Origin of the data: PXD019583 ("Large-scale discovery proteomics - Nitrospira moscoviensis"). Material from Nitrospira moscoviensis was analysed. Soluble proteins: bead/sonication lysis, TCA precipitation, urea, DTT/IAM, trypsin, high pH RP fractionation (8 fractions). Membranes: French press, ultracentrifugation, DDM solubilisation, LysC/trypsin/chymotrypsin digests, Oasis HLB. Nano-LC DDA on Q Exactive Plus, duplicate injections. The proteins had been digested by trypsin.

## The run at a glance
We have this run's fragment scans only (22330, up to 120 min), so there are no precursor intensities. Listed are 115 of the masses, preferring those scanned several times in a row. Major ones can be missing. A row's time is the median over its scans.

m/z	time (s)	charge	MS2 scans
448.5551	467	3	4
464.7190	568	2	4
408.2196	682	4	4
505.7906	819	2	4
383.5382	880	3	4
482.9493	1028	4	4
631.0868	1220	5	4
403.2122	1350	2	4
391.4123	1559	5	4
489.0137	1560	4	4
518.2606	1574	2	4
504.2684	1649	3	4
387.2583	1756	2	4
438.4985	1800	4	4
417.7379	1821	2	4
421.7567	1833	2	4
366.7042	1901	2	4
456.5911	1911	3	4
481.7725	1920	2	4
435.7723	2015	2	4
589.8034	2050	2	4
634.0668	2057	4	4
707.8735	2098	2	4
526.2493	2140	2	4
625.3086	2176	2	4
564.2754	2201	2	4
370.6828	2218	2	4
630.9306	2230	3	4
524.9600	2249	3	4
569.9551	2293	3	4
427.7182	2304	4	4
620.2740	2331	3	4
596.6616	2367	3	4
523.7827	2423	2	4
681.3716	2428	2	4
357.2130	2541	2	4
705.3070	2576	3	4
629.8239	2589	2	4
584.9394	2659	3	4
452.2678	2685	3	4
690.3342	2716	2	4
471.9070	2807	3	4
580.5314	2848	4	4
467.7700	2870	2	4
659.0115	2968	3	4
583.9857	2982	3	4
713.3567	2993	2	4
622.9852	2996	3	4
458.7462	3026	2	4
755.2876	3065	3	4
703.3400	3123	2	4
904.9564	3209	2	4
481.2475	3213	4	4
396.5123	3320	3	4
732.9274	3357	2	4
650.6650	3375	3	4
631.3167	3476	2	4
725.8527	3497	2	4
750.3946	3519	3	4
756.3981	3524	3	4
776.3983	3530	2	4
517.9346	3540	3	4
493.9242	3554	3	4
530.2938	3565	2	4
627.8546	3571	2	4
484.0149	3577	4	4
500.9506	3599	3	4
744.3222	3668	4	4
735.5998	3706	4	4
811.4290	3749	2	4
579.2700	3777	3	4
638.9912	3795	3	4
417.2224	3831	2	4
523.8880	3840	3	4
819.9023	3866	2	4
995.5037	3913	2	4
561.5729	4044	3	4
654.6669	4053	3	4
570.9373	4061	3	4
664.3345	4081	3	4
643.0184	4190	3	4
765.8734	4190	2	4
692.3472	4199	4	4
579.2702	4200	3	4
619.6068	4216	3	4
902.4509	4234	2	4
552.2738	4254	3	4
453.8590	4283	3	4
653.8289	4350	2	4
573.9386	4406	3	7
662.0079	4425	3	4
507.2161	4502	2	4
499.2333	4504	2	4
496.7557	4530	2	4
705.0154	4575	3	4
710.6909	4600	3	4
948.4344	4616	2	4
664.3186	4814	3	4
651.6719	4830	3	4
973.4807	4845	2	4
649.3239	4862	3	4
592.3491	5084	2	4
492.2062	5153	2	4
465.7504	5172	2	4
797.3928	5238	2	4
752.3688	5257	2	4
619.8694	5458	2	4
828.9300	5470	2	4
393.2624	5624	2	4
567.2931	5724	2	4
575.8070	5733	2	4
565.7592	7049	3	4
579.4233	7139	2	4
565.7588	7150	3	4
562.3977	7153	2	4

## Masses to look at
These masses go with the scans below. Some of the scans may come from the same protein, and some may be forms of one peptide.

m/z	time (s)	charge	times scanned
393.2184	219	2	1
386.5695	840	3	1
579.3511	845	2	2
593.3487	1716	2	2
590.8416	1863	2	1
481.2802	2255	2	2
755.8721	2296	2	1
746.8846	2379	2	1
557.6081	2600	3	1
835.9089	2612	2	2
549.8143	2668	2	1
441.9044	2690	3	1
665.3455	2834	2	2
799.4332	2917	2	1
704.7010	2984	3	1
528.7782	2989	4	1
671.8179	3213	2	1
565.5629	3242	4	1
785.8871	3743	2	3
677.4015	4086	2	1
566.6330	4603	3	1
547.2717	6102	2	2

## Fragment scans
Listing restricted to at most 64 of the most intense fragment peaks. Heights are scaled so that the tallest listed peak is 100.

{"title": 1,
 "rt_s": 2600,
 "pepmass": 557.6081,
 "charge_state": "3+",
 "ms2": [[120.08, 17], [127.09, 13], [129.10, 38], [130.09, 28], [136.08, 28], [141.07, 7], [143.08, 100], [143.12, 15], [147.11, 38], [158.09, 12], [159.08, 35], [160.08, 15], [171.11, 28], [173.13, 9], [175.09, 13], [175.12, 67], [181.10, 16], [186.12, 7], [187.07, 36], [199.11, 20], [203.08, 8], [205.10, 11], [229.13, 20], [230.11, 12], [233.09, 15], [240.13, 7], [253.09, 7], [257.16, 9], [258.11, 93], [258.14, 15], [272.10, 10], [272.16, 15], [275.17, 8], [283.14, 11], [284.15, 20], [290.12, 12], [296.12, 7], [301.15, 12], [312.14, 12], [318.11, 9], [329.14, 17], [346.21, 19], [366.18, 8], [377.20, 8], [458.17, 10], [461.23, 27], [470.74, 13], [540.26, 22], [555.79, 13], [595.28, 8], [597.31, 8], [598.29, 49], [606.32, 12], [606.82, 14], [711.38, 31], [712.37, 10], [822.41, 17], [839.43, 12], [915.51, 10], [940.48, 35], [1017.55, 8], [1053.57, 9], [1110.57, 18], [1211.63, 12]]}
Ranked matches:
1) AADAMTGLTQLHDAQK: 0.99
From: Molybdopterin molybdenumtransferase (moeA, A0A0K2GGH8)
Peak identities: 129.10 y1-H2O, 130.09 y1-NH3, 141.07 TG-H2O internal, 143.08 b2, 143.12 GL-CO internal, 147.11 y1, 159.08 TG internal, 171.11 GL internal, 175.09 AM-CO internal, 187.07 AD internal, 203.08 AM internal, 205.10 MT-CO internal, 230.11 a3, 233.09 MT internal, 253.09 HD internal, 257.16 y2-H2O, 258.11 b3, 258.14 y2-NH3, 272.10 MTG-H2O internal, 272.16 TGL internal, 275.17 y2, 290.12 MTG internal, 301.15 a4, 318.11 DAM internal, 329.14 b4, 346.21 y3, 366.18 LHD internal, 461.23 y4, 470.74 y8(2+), 555.79 y10(2+), 597.31 y11-H2O(2+), 598.29 y5, 606.32 y11(2+), 606.82 y11(2+) iso1, 711.38 y6, 822.41 y7-NH3, 839.43 y7, 940.48 y8, 1053.57 y9, 1110.57 y10, 1211.63 y11

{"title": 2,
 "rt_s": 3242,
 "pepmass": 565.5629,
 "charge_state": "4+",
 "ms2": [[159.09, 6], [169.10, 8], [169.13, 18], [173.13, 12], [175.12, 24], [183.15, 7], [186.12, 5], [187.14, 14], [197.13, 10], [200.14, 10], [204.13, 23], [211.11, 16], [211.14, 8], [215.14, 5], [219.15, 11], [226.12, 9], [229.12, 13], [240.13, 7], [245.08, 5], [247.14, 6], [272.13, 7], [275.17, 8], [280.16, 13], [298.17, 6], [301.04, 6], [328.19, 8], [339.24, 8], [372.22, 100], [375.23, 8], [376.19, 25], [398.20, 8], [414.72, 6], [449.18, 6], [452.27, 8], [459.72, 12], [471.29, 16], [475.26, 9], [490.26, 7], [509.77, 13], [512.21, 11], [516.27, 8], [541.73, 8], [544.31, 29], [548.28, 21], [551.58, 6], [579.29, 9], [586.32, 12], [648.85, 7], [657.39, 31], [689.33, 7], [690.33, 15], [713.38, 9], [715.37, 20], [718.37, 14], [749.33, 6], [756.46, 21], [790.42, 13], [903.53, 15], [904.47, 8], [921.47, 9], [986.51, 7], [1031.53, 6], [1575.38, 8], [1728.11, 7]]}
Ranked matches:
1) QEHAIQKPVTLSVIEDVPAGK: 0.90
From: Molybdopterin molybdenumtransferase (moeA, A0A0K2GGH8)
Peak identities: 186.12 y2-H2O, 204.13 y2, 226.12 PAG internal, 275.17 y3, 280.16 PVT-H2O internal, 298.17 PVT internal, 372.22 y4, 449.18 b4-NH3, 471.29 y5, 579.29 b5, 586.32 y6, 689.33 b6-H2O, 715.37 y7

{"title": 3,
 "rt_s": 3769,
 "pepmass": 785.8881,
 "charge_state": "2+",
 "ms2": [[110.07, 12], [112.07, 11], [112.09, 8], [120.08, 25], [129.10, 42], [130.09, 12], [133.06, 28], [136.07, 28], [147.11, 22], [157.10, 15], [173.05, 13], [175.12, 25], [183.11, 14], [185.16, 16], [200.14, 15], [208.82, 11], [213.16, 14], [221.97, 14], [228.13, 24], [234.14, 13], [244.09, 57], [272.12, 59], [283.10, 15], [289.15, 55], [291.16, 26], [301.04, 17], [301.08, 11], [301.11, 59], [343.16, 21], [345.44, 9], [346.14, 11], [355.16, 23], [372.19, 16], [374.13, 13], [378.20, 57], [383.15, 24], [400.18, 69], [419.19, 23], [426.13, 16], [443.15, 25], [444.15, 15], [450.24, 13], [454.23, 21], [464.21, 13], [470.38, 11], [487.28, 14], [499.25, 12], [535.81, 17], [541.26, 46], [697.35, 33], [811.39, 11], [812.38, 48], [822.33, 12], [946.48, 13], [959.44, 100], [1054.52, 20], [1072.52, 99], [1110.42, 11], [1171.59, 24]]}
Ranked matches:
1) VGDQVLFDK(+27.99)YSGSK: 0.90
From: Co-chaperonin GroES (groS, A0A0K2GAU8)
Peak identities: 120.08 immonium F, 129.10 a2, 130.09 y1-NH3, 136.07 immonium Y, 147.11 y1, 157.10 b2, 173.05 GD internal, 185.16 VL-CO internal, 200.14 QV-CO internal, 213.16 VL internal, 228.13 QV internal, 234.14 y2, 244.09 DQ internal, 272.12 b3, 291.16 y3, 301.11 GDQ internal, 343.16 DQV internal, 372.19 a4, 378.20 y4, 383.15 b4-NH3, 400.18 b4, 419.19 FDK(+27.99) internal, 464.21 K(+27.99)YSG internal, 499.25 b5, 541.26 y5, 697.35 y6, 812.38 y7, 959.44 y8, 1054.52 y9-H2O, 1072.52 y9, 1171.59 y10

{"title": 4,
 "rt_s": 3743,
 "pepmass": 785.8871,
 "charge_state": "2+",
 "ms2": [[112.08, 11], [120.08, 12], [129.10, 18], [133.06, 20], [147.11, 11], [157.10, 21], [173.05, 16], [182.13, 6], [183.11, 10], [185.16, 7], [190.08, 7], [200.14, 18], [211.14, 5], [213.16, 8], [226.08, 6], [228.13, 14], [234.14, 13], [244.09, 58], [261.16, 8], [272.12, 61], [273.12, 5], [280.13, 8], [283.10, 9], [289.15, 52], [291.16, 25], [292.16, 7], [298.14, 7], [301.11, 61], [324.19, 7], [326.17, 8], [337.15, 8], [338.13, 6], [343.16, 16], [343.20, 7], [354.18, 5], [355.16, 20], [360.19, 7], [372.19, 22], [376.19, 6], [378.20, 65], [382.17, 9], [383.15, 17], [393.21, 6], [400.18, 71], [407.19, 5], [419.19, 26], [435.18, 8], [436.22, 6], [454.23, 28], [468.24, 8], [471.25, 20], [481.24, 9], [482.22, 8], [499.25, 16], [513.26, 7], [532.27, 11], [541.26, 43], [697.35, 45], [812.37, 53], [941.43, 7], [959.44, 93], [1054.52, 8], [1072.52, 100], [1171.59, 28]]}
The same precursor as scan 3 and at about the same time. The peaks in common include that scan's y3, y4, y5, y6, y7, y8, y9 and y10.
Ranked matches:
1) VGDQVLFDK(+27.99)YSGSK: 0.90
From: Co-chaperonin GroES (groS, A0A0K2GAU8)
Peak identities: 120.08 immonium F, 129.10 a2, 147.11 y1, 157.10 b2, 173.05 GD internal, 185.16 VL-CO internal, 200.14 QV-CO internal, 213.16 VL internal, 228.13 QV internal, 234.14 y2, 244.09 DQ internal, 261.16 LF internal, 272.12 b3, 291.16 y3, 301.11 GDQ internal, 343.16 DQV internal, 360.19 y4-H2O, 372.19 a4, 376.19 LFD internal, 378.20 y4, 382.17 b4-H2O, 383.15 b4-NH3, 400.18 b4, 407.19 K(+27.99)YS internal, 419.19 FDK(+27.99) internal, 435.18 DK(+27.99)Y internal, 471.25 a5, 481.24 b5-H2O, 482.22 b5-NH3, 499.25 b5, 532.27 LFDK(+27.99) internal, 541.26 y5, 697.35 y6, 812.37 y7, 941.43 y8-H2O, 959.44 y8, 1054.52 y9-H2O, 1072.52 y9, 1171.59 y10

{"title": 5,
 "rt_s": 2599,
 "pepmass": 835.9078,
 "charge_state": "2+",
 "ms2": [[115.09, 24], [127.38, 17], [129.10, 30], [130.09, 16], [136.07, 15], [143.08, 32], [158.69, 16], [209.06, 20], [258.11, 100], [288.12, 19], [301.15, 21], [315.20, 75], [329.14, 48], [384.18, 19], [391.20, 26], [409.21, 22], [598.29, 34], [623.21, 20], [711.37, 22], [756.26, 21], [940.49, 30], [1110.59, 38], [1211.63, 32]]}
The same neutral mass as scan 1, at another charge and at about the same time. Shared peaks include scan 1's b2, b3, b4, y5, y6, y8, y10 and y11.
Ranked matches:
1) AADAMTGLTQLHDAQK: 0.99
From: Molybdopterin molybdenumtransferase (moeA, A0A0K2GGH8)
Peak identities: 115.09 a2, 129.10 y1-H2O, 130.09 y1-NH3, 143.08 b2, 258.11 b3, 301.15 a4, 329.14 b4, 598.29 y5, 711.37 y6, 940.49 y8, 1110.59 y10, 1211.63 y11

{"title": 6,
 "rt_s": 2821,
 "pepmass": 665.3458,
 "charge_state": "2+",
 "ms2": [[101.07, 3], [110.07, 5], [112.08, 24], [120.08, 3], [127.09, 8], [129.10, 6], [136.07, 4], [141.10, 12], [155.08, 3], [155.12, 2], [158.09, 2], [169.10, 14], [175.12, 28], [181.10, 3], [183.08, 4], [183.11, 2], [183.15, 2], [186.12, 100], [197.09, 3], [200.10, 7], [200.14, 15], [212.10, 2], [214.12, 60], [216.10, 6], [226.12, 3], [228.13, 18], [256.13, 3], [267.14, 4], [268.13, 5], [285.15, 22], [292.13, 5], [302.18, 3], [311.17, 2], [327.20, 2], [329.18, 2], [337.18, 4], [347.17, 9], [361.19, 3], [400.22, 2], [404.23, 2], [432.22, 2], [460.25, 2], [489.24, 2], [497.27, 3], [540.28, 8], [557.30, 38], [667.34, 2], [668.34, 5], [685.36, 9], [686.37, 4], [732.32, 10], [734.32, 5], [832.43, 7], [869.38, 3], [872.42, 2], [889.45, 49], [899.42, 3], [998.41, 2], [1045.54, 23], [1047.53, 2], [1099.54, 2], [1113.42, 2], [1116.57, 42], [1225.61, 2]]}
Ranked matches:
1) NVAK(+27.99)GFQPLGDR: 0.90
From: Co-chaperonin GroES (groS, A0A0K2GAU8)
Peak identities: 101.07 immonium Q, 120.08 immonium F, 158.09 y1-NH3, 175.12 y1, 186.12 a2, 197.09 b2-NH3, 200.14 AK(+27.99)-CO internal, 214.12 b2, 226.12 QP internal, 228.13 AK(+27.99) internal, 267.14 b3-H2O, 268.13 b3-NH3, 285.15 b3, 327.20 VAK(+27.99) internal, 347.17 y3, 361.19 K(+27.99)GF internal, 432.22 AK(+27.99)GF internal, 460.25 y4, 489.24 K(+27.99)GFQ internal, 540.28 y5-NH3, 557.30 y5, 667.34 y6-H2O, 668.34 y6-NH3, 685.36 y6, 832.43 y7, 872.42 y8-NH3, 889.45 y8, 1045.54 y9, 1099.54 y10-NH3, 1116.57 y10

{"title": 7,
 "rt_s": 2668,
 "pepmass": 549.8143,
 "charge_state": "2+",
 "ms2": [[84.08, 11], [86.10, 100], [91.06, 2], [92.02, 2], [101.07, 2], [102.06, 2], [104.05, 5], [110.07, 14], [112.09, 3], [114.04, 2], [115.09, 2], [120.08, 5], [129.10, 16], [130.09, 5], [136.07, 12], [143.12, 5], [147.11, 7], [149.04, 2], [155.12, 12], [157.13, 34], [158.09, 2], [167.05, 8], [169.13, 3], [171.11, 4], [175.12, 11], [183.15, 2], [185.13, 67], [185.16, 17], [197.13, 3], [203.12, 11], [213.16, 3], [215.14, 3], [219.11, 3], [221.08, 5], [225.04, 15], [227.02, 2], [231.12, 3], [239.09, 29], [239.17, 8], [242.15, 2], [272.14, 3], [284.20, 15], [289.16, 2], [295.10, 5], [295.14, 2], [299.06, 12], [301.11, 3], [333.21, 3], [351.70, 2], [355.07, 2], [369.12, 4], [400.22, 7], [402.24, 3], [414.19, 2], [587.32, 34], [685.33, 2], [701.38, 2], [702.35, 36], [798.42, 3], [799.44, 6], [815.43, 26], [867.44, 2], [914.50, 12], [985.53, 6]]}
Ranked matches:
1) IAVIDGQLNR: 0.99
From: histidine kinase (NITMOv2_1163, A0A0K2G9Q6)
Peak identities: 86.10 immonium L/I, 101.07 immonium Q, 112.09 immonium R-NH3, 143.12 AV-CO internal, 157.13 a2, 158.09 y1-NH3, 171.11 AV internal, 175.12 y1, 185.13 b2, 185.16 VI-CO internal, 213.16 VI internal, 242.15 QL internal, 272.14 y2-NH3, 284.20 b3, 289.16 y2, 301.11 DGQ internal, 402.24 y3, 414.19 IDGQ internal, 587.32 y5, 685.33 y6-NH3, 702.35 y6, 815.43 y7, 914.50 y8, 985.53 y9

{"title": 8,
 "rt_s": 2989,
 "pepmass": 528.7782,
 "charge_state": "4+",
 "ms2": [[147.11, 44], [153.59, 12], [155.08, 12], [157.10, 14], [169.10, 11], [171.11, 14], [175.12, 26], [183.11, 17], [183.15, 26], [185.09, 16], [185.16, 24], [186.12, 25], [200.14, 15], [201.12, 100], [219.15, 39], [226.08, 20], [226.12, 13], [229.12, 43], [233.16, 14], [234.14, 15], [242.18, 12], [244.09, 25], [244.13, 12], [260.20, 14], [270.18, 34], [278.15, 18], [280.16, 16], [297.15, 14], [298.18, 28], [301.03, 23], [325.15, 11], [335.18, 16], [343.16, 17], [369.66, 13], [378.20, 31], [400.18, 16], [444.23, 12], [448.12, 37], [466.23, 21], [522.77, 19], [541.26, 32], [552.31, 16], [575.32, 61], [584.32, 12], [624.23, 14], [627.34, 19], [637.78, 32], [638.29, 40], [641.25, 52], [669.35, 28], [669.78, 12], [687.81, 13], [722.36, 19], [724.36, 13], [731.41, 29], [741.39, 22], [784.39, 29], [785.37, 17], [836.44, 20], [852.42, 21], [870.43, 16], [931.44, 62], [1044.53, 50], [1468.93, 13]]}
Relative to scan 3, the neutral mass is about 541.32 Da heavier. Recurring here: that scan's y1, y2, y4 and y5.
Ranked matches:
1) VENVKVGDQVLFDKYSGSK: 0.99
From: Co-chaperonin GroES (groS, A0A0K2GAU8)
Peak identities: 147.11 y1, 201.12 a2, 229.12 b2, 234.14 y2, 325.15 b3-H2O, 335.18 y6(2+), 343.16 b3, 378.20 y4, 400.18 VGDQ internal, 466.23 y8(2+), 522.77 y9(2+), 541.26 y5, 552.31 b5-H2O, 669.35 y6, 722.36 y13(2+), 784.39 y7, 931.44 y8, 1044.53 y9

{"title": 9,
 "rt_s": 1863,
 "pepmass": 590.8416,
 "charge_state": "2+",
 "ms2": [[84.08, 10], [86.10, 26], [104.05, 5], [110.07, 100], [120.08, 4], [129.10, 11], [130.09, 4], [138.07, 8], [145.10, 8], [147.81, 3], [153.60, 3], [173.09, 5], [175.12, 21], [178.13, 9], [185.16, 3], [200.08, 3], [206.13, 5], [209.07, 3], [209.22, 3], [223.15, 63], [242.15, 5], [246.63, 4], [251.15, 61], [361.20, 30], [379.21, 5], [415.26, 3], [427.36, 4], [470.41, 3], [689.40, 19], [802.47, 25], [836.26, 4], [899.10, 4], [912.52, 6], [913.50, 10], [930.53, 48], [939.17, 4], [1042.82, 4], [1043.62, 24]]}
Ranked matches:
1) HLQLSAGTVVR: 0.99
From: Uncharacterized protein (NITMOv2_1432, A0A0K2GAE9)
Peak identities: 86.10 immonium L/I, 110.07 immonium H, 175.12 y1, 223.15 a2, 242.15 LQ internal, 251.15 b2, 361.20 b3-H2O, 379.21 b3, 689.40 y7, 802.47 y8, 912.52 y9-H2O, 913.50 y9-NH3, 930.53 y9, 1043.62 y10

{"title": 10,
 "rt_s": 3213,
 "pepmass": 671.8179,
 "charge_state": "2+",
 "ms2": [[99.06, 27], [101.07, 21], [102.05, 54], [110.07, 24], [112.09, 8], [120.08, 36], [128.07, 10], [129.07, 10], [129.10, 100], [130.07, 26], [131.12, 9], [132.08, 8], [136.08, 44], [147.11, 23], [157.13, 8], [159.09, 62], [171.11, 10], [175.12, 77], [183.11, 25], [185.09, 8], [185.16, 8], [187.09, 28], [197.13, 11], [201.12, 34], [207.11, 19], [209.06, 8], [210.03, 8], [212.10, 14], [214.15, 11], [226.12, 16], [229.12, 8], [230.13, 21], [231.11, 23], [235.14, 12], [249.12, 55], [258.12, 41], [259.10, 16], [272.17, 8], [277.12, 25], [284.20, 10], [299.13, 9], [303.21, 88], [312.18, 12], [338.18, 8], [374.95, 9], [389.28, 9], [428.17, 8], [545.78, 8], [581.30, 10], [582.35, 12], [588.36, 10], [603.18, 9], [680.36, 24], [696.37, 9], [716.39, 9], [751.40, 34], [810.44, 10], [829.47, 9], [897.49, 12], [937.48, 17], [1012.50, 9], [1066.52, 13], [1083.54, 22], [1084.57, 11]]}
Ranked matches:
1) EFEWAVYDKR: 0.90
From: NADH-quinone oxidoreductase subunit I (nuoI, A0A0K2G8Q5)
Peak identities: 102.05 a1, 120.08 immonium F, 136.08 immonium Y, 159.09 immonium W, 171.11 AV internal, 175.12 y1, 249.12 a2, 259.10 b2-H2O, 277.12 b2, 303.21 y2, 581.30 y4, 680.36 y5, 751.40 y6, 937.48 y7, 1066.52 y8

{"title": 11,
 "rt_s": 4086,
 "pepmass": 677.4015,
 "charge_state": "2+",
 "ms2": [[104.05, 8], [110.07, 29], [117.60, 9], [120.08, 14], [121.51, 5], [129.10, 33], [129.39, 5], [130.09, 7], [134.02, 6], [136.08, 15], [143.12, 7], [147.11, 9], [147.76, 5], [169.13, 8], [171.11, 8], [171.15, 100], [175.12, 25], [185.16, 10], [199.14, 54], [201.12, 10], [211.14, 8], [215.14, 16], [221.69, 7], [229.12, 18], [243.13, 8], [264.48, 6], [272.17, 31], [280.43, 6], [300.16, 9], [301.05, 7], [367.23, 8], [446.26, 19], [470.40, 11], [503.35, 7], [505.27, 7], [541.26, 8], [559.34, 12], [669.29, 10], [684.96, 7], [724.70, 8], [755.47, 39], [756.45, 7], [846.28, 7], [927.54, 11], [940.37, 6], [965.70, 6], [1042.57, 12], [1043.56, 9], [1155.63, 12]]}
Ranked matches:
1) VVLDATPVLGLEK: 0.99
From: Molybdopterin molybdenumtransferase (moeA, A0A0K2GGH8)
Peak identities: 129.10 y1-H2O, 130.09 y1-NH3, 147.11 y1, 171.15 a2, 199.14 b2, 300.16 LDA internal, 367.23 PVLG internal, 446.26 y4, 559.34 y5, 755.47 y7, 927.54 y9, 1042.57 y10

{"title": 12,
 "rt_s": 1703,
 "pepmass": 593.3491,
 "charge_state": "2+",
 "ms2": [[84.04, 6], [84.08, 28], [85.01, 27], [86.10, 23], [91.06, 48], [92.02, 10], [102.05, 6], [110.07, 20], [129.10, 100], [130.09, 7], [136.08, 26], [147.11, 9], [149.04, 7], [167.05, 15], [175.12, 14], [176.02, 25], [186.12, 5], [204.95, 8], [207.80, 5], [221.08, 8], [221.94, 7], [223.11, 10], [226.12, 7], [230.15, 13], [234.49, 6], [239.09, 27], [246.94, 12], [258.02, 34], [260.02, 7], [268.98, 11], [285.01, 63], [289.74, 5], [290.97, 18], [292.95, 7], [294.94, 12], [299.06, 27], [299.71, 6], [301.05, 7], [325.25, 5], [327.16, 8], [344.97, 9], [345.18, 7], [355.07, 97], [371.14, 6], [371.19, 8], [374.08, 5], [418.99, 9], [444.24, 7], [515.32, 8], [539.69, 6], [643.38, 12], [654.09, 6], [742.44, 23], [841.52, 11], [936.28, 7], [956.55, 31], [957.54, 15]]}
Ranked matches:
1) TKDVVQALK(+27.99)R: 0.90
From: Putative Regulator protein, AsnC family (NITMOv2_2239, A0A0K2GCH1)
Peak identities: 84.04 immonium Q-NH3, 84.08 immonium K-NH3, 86.10 immonium L/I, 175.12 y1, 230.15 b2, 327.16 b3-H2O, 345.18 b3, 444.24 b4, 515.32 y4, 643.38 y5, 742.44 y6, 841.52 y7, 956.55 y8

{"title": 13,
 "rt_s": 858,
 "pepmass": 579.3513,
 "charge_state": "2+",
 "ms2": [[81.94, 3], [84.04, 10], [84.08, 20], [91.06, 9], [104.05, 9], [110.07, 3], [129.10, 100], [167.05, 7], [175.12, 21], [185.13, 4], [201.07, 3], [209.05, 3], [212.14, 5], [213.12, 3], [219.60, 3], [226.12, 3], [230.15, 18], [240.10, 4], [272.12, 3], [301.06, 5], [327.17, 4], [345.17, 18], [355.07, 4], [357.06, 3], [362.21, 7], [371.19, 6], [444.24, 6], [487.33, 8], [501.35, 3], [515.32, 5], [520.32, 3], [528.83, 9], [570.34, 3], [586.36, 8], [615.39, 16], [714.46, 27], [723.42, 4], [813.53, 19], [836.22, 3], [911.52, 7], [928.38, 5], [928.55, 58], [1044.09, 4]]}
Against scan 12, this peptide measures about 28.00 Da lighter. The peaks in common include scan 12's b2, b3, b4 and y1. Shifted by that mass: scan 12's y4 to 487.33, y5 to 615.39, y6 to 714.46, y7 to 813.53, y8 to 928.55.
Ranked matches:
1) TKDVVQALKR: 0.99
From: Putative Regulator protein, AsnC family (NITMOv2_2239, A0A0K2GCH1)
Peak identities: 84.04 immonium Q-NH3, 84.08 immonium K-NH3, 175.12 y1, 185.13 AL internal, 212.14 b2-H2O, 213.12 b2-NH3, 230.15 b2, 327.17 b3-H2O, 345.17 b3, 444.24 b4, 487.33 y4, 520.32 y9-NH3(2+), 528.83 y9(2+), 570.34 parent-H2O(2+), 615.39 y5, 714.46 y6, 813.53 y7, 911.52 y8-NH3, 928.55 y8

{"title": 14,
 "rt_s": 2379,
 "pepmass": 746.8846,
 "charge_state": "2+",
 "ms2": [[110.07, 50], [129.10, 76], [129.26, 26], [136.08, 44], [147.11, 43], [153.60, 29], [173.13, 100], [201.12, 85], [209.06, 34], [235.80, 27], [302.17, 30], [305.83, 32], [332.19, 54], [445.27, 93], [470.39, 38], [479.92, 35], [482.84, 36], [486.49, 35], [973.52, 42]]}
Ranked matches:
1) TVTAM(+15.99)TGAEGLAQVK: 0.90
From: DNA-binding response regulator in two-component regulatory system with PhoR (Or CreC) (phoB, A0A0K2G852)
Peak identities: 129.10 y1-H2O, 147.11 y1, 173.13 a2, 201.12 b2, 302.17 b3, 445.27 y4, 973.52 y10

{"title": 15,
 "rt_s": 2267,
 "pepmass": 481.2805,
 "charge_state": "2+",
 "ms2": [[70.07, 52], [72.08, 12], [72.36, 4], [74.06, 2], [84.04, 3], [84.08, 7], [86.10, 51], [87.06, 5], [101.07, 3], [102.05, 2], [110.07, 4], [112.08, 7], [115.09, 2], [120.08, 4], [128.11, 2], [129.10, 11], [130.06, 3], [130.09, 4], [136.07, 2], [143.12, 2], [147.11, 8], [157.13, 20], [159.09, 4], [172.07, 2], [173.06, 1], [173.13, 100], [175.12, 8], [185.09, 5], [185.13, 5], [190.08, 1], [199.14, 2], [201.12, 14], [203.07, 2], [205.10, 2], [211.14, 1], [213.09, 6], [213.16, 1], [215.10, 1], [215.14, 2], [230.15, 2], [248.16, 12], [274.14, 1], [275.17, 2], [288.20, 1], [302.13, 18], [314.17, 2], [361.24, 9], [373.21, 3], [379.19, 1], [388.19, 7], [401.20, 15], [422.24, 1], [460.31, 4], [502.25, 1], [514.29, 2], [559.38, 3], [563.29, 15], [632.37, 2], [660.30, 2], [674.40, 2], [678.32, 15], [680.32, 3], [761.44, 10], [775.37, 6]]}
Ranked matches:
1) SLSDVVITK: 0.99
From: Putative Regulator protein, AsnC family (NITMOv2_2239, A0A0K2GCH1)
Peak identities: 72.08 immonium V, 74.06 immonium T, 84.08 immonium K-NH3, 86.10 immonium L/I, 129.10 y1-H2O, 130.09 y1-NH3, 147.11 y1, 173.13 a2, 199.14 VV internal, 201.12 b2, 203.07 SD internal, 213.16 VI internal, 215.10 DV internal, 215.14 IT internal, 230.15 y2-H2O, 248.16 y2, 302.13 SDV internal, 314.17 DVV internal, 361.24 y3, 401.20 SDVV internal, 460.31 y4, 502.25 b5, 559.38 y5, 674.40 y6, 761.44 y7

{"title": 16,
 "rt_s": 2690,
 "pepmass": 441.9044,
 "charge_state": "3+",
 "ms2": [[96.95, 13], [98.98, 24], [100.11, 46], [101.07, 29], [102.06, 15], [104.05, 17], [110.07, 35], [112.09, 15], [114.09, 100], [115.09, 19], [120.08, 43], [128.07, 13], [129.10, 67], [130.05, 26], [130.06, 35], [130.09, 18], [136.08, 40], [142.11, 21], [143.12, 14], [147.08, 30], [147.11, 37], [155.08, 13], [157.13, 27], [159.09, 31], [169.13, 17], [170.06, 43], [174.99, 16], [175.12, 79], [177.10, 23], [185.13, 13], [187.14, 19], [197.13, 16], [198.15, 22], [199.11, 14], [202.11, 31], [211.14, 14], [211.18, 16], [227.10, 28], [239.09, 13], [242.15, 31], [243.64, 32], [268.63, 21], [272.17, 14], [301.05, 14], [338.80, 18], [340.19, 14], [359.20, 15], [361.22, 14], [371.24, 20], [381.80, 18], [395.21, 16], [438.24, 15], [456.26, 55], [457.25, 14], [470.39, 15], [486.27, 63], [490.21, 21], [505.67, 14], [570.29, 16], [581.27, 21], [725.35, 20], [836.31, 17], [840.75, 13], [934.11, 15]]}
Ranked matches:
1) KPDPTWLPVDR: 0.60
From: histidine kinase (NITMOv2_1163, A0A0K2G9Q6), if the peptide is right
Peak identities: 112.09 immonium R-NH3, 159.09 immonium W, 175.12 y1, 243.64 y4(2+), 486.27 y4, 725.35 b6

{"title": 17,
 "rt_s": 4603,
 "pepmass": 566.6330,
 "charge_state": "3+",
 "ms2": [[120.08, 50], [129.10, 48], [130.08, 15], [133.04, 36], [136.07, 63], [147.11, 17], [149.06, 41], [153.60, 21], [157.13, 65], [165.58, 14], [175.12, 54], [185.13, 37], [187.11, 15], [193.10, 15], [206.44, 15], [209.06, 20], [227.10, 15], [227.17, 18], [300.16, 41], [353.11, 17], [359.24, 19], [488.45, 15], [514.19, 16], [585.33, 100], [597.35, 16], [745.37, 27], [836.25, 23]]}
Ranked matches:
1) AILEGLVEQC(+57.02)PELAR: 0.90
From: Uncharacterized protein (NITMOv2_1432, A0A0K2GAE9)
Peak identities: 133.04 immonium C(cam), 157.13 a2, 175.12 y1, 185.13 b2, 300.16 LEG internal, 359.24 y3, 585.33 y5, 597.35 b6, 745.37 y6

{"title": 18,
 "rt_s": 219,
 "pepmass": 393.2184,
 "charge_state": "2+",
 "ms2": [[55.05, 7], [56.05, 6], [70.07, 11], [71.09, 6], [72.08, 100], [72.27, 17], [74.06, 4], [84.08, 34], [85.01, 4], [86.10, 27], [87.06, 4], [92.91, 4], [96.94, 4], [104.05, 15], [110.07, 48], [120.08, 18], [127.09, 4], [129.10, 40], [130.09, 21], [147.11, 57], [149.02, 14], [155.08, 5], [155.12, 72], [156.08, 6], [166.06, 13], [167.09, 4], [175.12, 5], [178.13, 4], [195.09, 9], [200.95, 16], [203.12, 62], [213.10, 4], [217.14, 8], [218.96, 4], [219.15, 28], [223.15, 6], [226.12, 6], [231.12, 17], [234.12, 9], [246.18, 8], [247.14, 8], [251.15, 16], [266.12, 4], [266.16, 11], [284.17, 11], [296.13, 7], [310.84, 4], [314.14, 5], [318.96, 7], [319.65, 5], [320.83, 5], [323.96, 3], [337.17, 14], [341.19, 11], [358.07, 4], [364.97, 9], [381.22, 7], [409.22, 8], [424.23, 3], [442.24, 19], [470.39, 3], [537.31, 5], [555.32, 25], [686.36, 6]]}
Ranked matches:
1) VMITGHK: 0.99
From: NAD-dependent epimerase/dehydratase (NITMOv2_3409, A0A0K2GFS2)
Peak identities: 72.08 immonium V, 74.06 immonium T, 84.08 immonium K-NH3, 86.10 immonium L/I, 104.05 immonium M, 110.07 immonium H, 129.10 y1-H2O, 130.09 y1-NH3, 147.11 y1, 167.09 GH-CO internal, 195.09 GH internal, 203.12 a2, 231.12 b2, 266.16 y2-H2O, 284.17 y2, 296.13 TGH internal, 341.19 y3, 409.22 ITGH internal, 424.23 y4-H2O, 442.24 y4, 537.31 y5-H2O, 555.32 y5, 686.36 y6

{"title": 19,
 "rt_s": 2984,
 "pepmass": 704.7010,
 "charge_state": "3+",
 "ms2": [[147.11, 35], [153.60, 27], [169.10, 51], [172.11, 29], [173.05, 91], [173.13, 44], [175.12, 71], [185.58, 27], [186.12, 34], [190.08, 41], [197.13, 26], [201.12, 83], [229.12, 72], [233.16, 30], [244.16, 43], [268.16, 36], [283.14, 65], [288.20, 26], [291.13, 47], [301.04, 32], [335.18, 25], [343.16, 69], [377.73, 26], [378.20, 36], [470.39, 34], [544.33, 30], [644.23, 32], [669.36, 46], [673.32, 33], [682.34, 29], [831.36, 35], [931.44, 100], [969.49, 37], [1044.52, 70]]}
Same neutral mass as scan 8, at another charge and at about the same time. Shared peaks include that scan's b2, b3, y1, y4, y6, y6(2+), y8 and y9.
Ranked matches:
1) VENVKVGDQVLFDKYSGSK: 0.90
From: Co-chaperonin GroES (groS, A0A0K2GAU8)
Peak identities: 147.11 y1, 201.12 a2, 229.12 b2, 335.18 y6(2+), 343.16 b3, 378.20 y4, 669.36 y6, 931.44 y8, 969.49 b9, 1044.52 y9

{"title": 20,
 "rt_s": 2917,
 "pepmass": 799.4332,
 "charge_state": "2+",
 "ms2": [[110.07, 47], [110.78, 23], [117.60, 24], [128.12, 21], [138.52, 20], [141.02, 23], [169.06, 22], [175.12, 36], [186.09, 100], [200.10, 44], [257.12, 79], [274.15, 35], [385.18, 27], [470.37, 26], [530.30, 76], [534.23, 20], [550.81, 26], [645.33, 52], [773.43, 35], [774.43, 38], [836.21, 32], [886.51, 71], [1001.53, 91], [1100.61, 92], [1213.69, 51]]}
Ranked matches:
1) ANAQLVDIKDQLNR: 0.99
From: histidine kinase (NITMOv2_1163, A0A0K2G9Q6)
Peak identities: 169.06 b2-NH3, 175.12 y1, 186.09 b2, 200.10 AQ internal, 257.12 b3, 385.18 b4, 530.30 y4, 550.81 y9(2+), 645.33 y5, 773.43 y6, 886.51 y7, 1001.53 y8, 1100.61 y9, 1213.69 y10

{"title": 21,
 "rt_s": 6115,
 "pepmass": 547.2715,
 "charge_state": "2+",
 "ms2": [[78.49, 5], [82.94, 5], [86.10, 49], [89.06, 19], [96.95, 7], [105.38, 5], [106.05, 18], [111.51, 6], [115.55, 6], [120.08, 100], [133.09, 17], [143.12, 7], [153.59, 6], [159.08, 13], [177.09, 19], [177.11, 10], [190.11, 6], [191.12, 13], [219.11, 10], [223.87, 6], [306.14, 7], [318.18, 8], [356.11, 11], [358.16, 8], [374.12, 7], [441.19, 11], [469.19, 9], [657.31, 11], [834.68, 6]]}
Ranked matches:
1) EEDILGIFAS: 0.90
From: Co-chaperonin GroES (groS, A0A0K2GAU8)
Peak identities: 86.10 immonium L/I, 106.05 y1, 120.08 immonium F, 159.08 y2-H2O, 177.09 y2, 191.12 FA-CO internal, 219.11 FA internal, 306.14 y3-H2O, 318.18 GIF internal, 356.11 b3-H2O, 358.16 EDI internal, 374.12 b3, 469.19 b4-H2O, 657.31 b6

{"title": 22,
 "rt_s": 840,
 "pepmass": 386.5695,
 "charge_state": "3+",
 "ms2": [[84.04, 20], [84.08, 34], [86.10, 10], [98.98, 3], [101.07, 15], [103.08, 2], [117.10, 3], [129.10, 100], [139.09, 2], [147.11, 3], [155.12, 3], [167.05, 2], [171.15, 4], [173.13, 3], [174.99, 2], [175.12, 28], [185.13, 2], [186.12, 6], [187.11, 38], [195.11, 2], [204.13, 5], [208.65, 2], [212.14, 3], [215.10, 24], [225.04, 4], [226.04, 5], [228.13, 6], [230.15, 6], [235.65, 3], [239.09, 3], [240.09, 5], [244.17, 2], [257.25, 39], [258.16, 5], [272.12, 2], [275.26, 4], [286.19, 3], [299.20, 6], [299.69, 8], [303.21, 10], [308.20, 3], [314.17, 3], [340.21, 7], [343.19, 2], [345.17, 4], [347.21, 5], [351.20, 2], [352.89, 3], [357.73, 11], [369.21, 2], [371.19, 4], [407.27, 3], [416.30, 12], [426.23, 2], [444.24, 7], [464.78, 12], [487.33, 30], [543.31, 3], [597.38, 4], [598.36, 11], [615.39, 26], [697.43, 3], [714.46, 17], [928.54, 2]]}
Same neutral mass as scan 13, at another charge and at about the same time. Recurring here: scan 13's b2, b3, b4, y1, y4, y5 and y6.
Ranked matches:
1) TKDVVQALKR: 0.99
From: Putative Regulator protein, AsnC family (NITMOv2_2239, A0A0K2GCH1)
Peak identities: 84.04 immonium Q-NH3, 84.08 immonium K-NH3, 86.10 immonium L/I, 101.07 immonium Q, 175.12 y1, 208.65 y3(2+), 212.14 b2-H2O, 230.15 b2, 244.17 y4(2+), 286.19 y2-NH3, 299.69 y5-NH3(2+), 303.21 y2, 308.20 y5(2+), 314.17 DVV internal, 343.19 KDV internal, 345.17 b3, 352.89 y9(3+), 357.73 y6(2+), 407.27 y7(2+), 416.30 y3, 426.23 b4-H2O, 444.24 b4, 464.78 y8(2+), 487.33 y4, 543.31 b5, 598.36 y5-NH3, 615.39 y5, 697.43 y6-NH3, 714.46 y6

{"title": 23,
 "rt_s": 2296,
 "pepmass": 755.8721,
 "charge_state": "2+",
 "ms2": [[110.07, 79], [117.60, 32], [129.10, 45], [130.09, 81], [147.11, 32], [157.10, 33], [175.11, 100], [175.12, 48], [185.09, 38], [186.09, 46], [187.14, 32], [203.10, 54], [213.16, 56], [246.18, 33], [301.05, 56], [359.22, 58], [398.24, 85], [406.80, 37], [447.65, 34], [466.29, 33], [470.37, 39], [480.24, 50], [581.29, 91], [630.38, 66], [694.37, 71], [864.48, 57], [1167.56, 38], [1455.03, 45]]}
Ranked matches:
1) TTGDQGSGILTSM(+15.99)VK: 0.99
From: Molybdopterin molybdenumtransferase (moeA, A0A0K2GGH8)
Peak identities: 129.10 y1-H2O, 130.09 y1-NH3, 147.11 y1, 175.11 a2, 185.09 b2-H2O, 186.09 QG internal, 203.10 b2, 246.18 y2, 480.24 y4, 581.29 y5, 630.38 y6-CH4SO, 694.37 y6, 864.48 y8

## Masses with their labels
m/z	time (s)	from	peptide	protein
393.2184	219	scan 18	VMITGHK	NAD-dependent epimerase/dehydratase (A0A0K2GFS2)
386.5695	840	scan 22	TKDVVQALKR	Putative Regulator protein, AsnC family (A0A0K2GCH1)
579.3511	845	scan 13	TKDVVQALKR	Putative Regulator protein, AsnC family (A0A0K2GCH1)
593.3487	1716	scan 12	TKDVVQALK(+27.99)R	Putative Regulator protein, AsnC family (A0A0K2GCH1)
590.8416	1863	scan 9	HLQLSAGTVVR	Uncharacterized protein (A0A0K2GAE9)
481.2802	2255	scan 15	SLSDVVITK	Putative Regulator protein, AsnC family (A0A0K2GCH1)
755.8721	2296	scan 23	TTGDQGSGILTSM(+15.99)VK	moeA
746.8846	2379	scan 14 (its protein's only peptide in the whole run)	TVTAM(+15.99)TGAEGLAQVK	phoB (rests on one peptide)
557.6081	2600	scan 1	AADAMTGLTQLHDAQK	moeA
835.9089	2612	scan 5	AADAMTGLTQLHDAQK	moeA
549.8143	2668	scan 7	IAVIDGQLNR	histidine kinase (A0A0K2G9Q6)
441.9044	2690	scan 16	KPDPTWLPVDR (uncertain)	histidine kinase (A0A0K2G9Q6), if the peptide is right
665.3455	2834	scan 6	NVAK(+27.99)GFQPLGDR	groS
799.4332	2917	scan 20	ANAQLVDIKDQLNR	histidine kinase (A0A0K2G9Q6)
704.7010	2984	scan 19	VENVKVGDQVLFDKYSGSK	groS
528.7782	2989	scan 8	VENVKVGDQVLFDKYSGSK	groS
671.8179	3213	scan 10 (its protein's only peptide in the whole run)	EFEWAVYDKR	nuoI (rests on one peptide)
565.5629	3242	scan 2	QEHAIQKPVTLSVIEDVPAGK	moeA
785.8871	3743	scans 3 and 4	VGDQVLFDK(+27.99)YSGSK	groS
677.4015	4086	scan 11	VVLDATPVLGLEK	moeA
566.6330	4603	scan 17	AILEGLVEQC(+57.02)PELAR	Uncharacterized protein (A0A0K2GAE9)
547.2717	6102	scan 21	EEDILGIFAS	groS

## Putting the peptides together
- Scans 1, 2, 5, 11 and 23: 4 peptides of Molybdopterin molybdenumtransferase (moeA, A0A0K2GGH8). These scans cover residues 3-31, 72-92 and 371-385 of its 432 residues.
- Scans 3, 4, 6, 8, 19 and 21: 4 peptides of Co-chaperonin GroES (groS, A0A0K2GAU8). These scans cover residues 10-21, 59-77 and 90-99 of its 99 residues.
- Scans 7 and 20: 2 peptides of histidine kinase (NITMOv2_1163, A0A0K2G9Q6). These scans cover residues 124-137 and 183-192 of its 384 residues. Scan 16 may belong here too.
- Scans 9 and 17: 2 peptides of Uncharacterized protein (NITMOv2_1432, A0A0K2GAE9). These scans cover residues 119-129 and 201-215 of its 337 residues.
- Scans 12, 13, 15 and 22: 2 peptides of Putative Regulator protein, AsnC family (NITMOv2_2239, A0A0K2GCH1). These scans cover residues 16-25 and 52-60 of its 78 residues.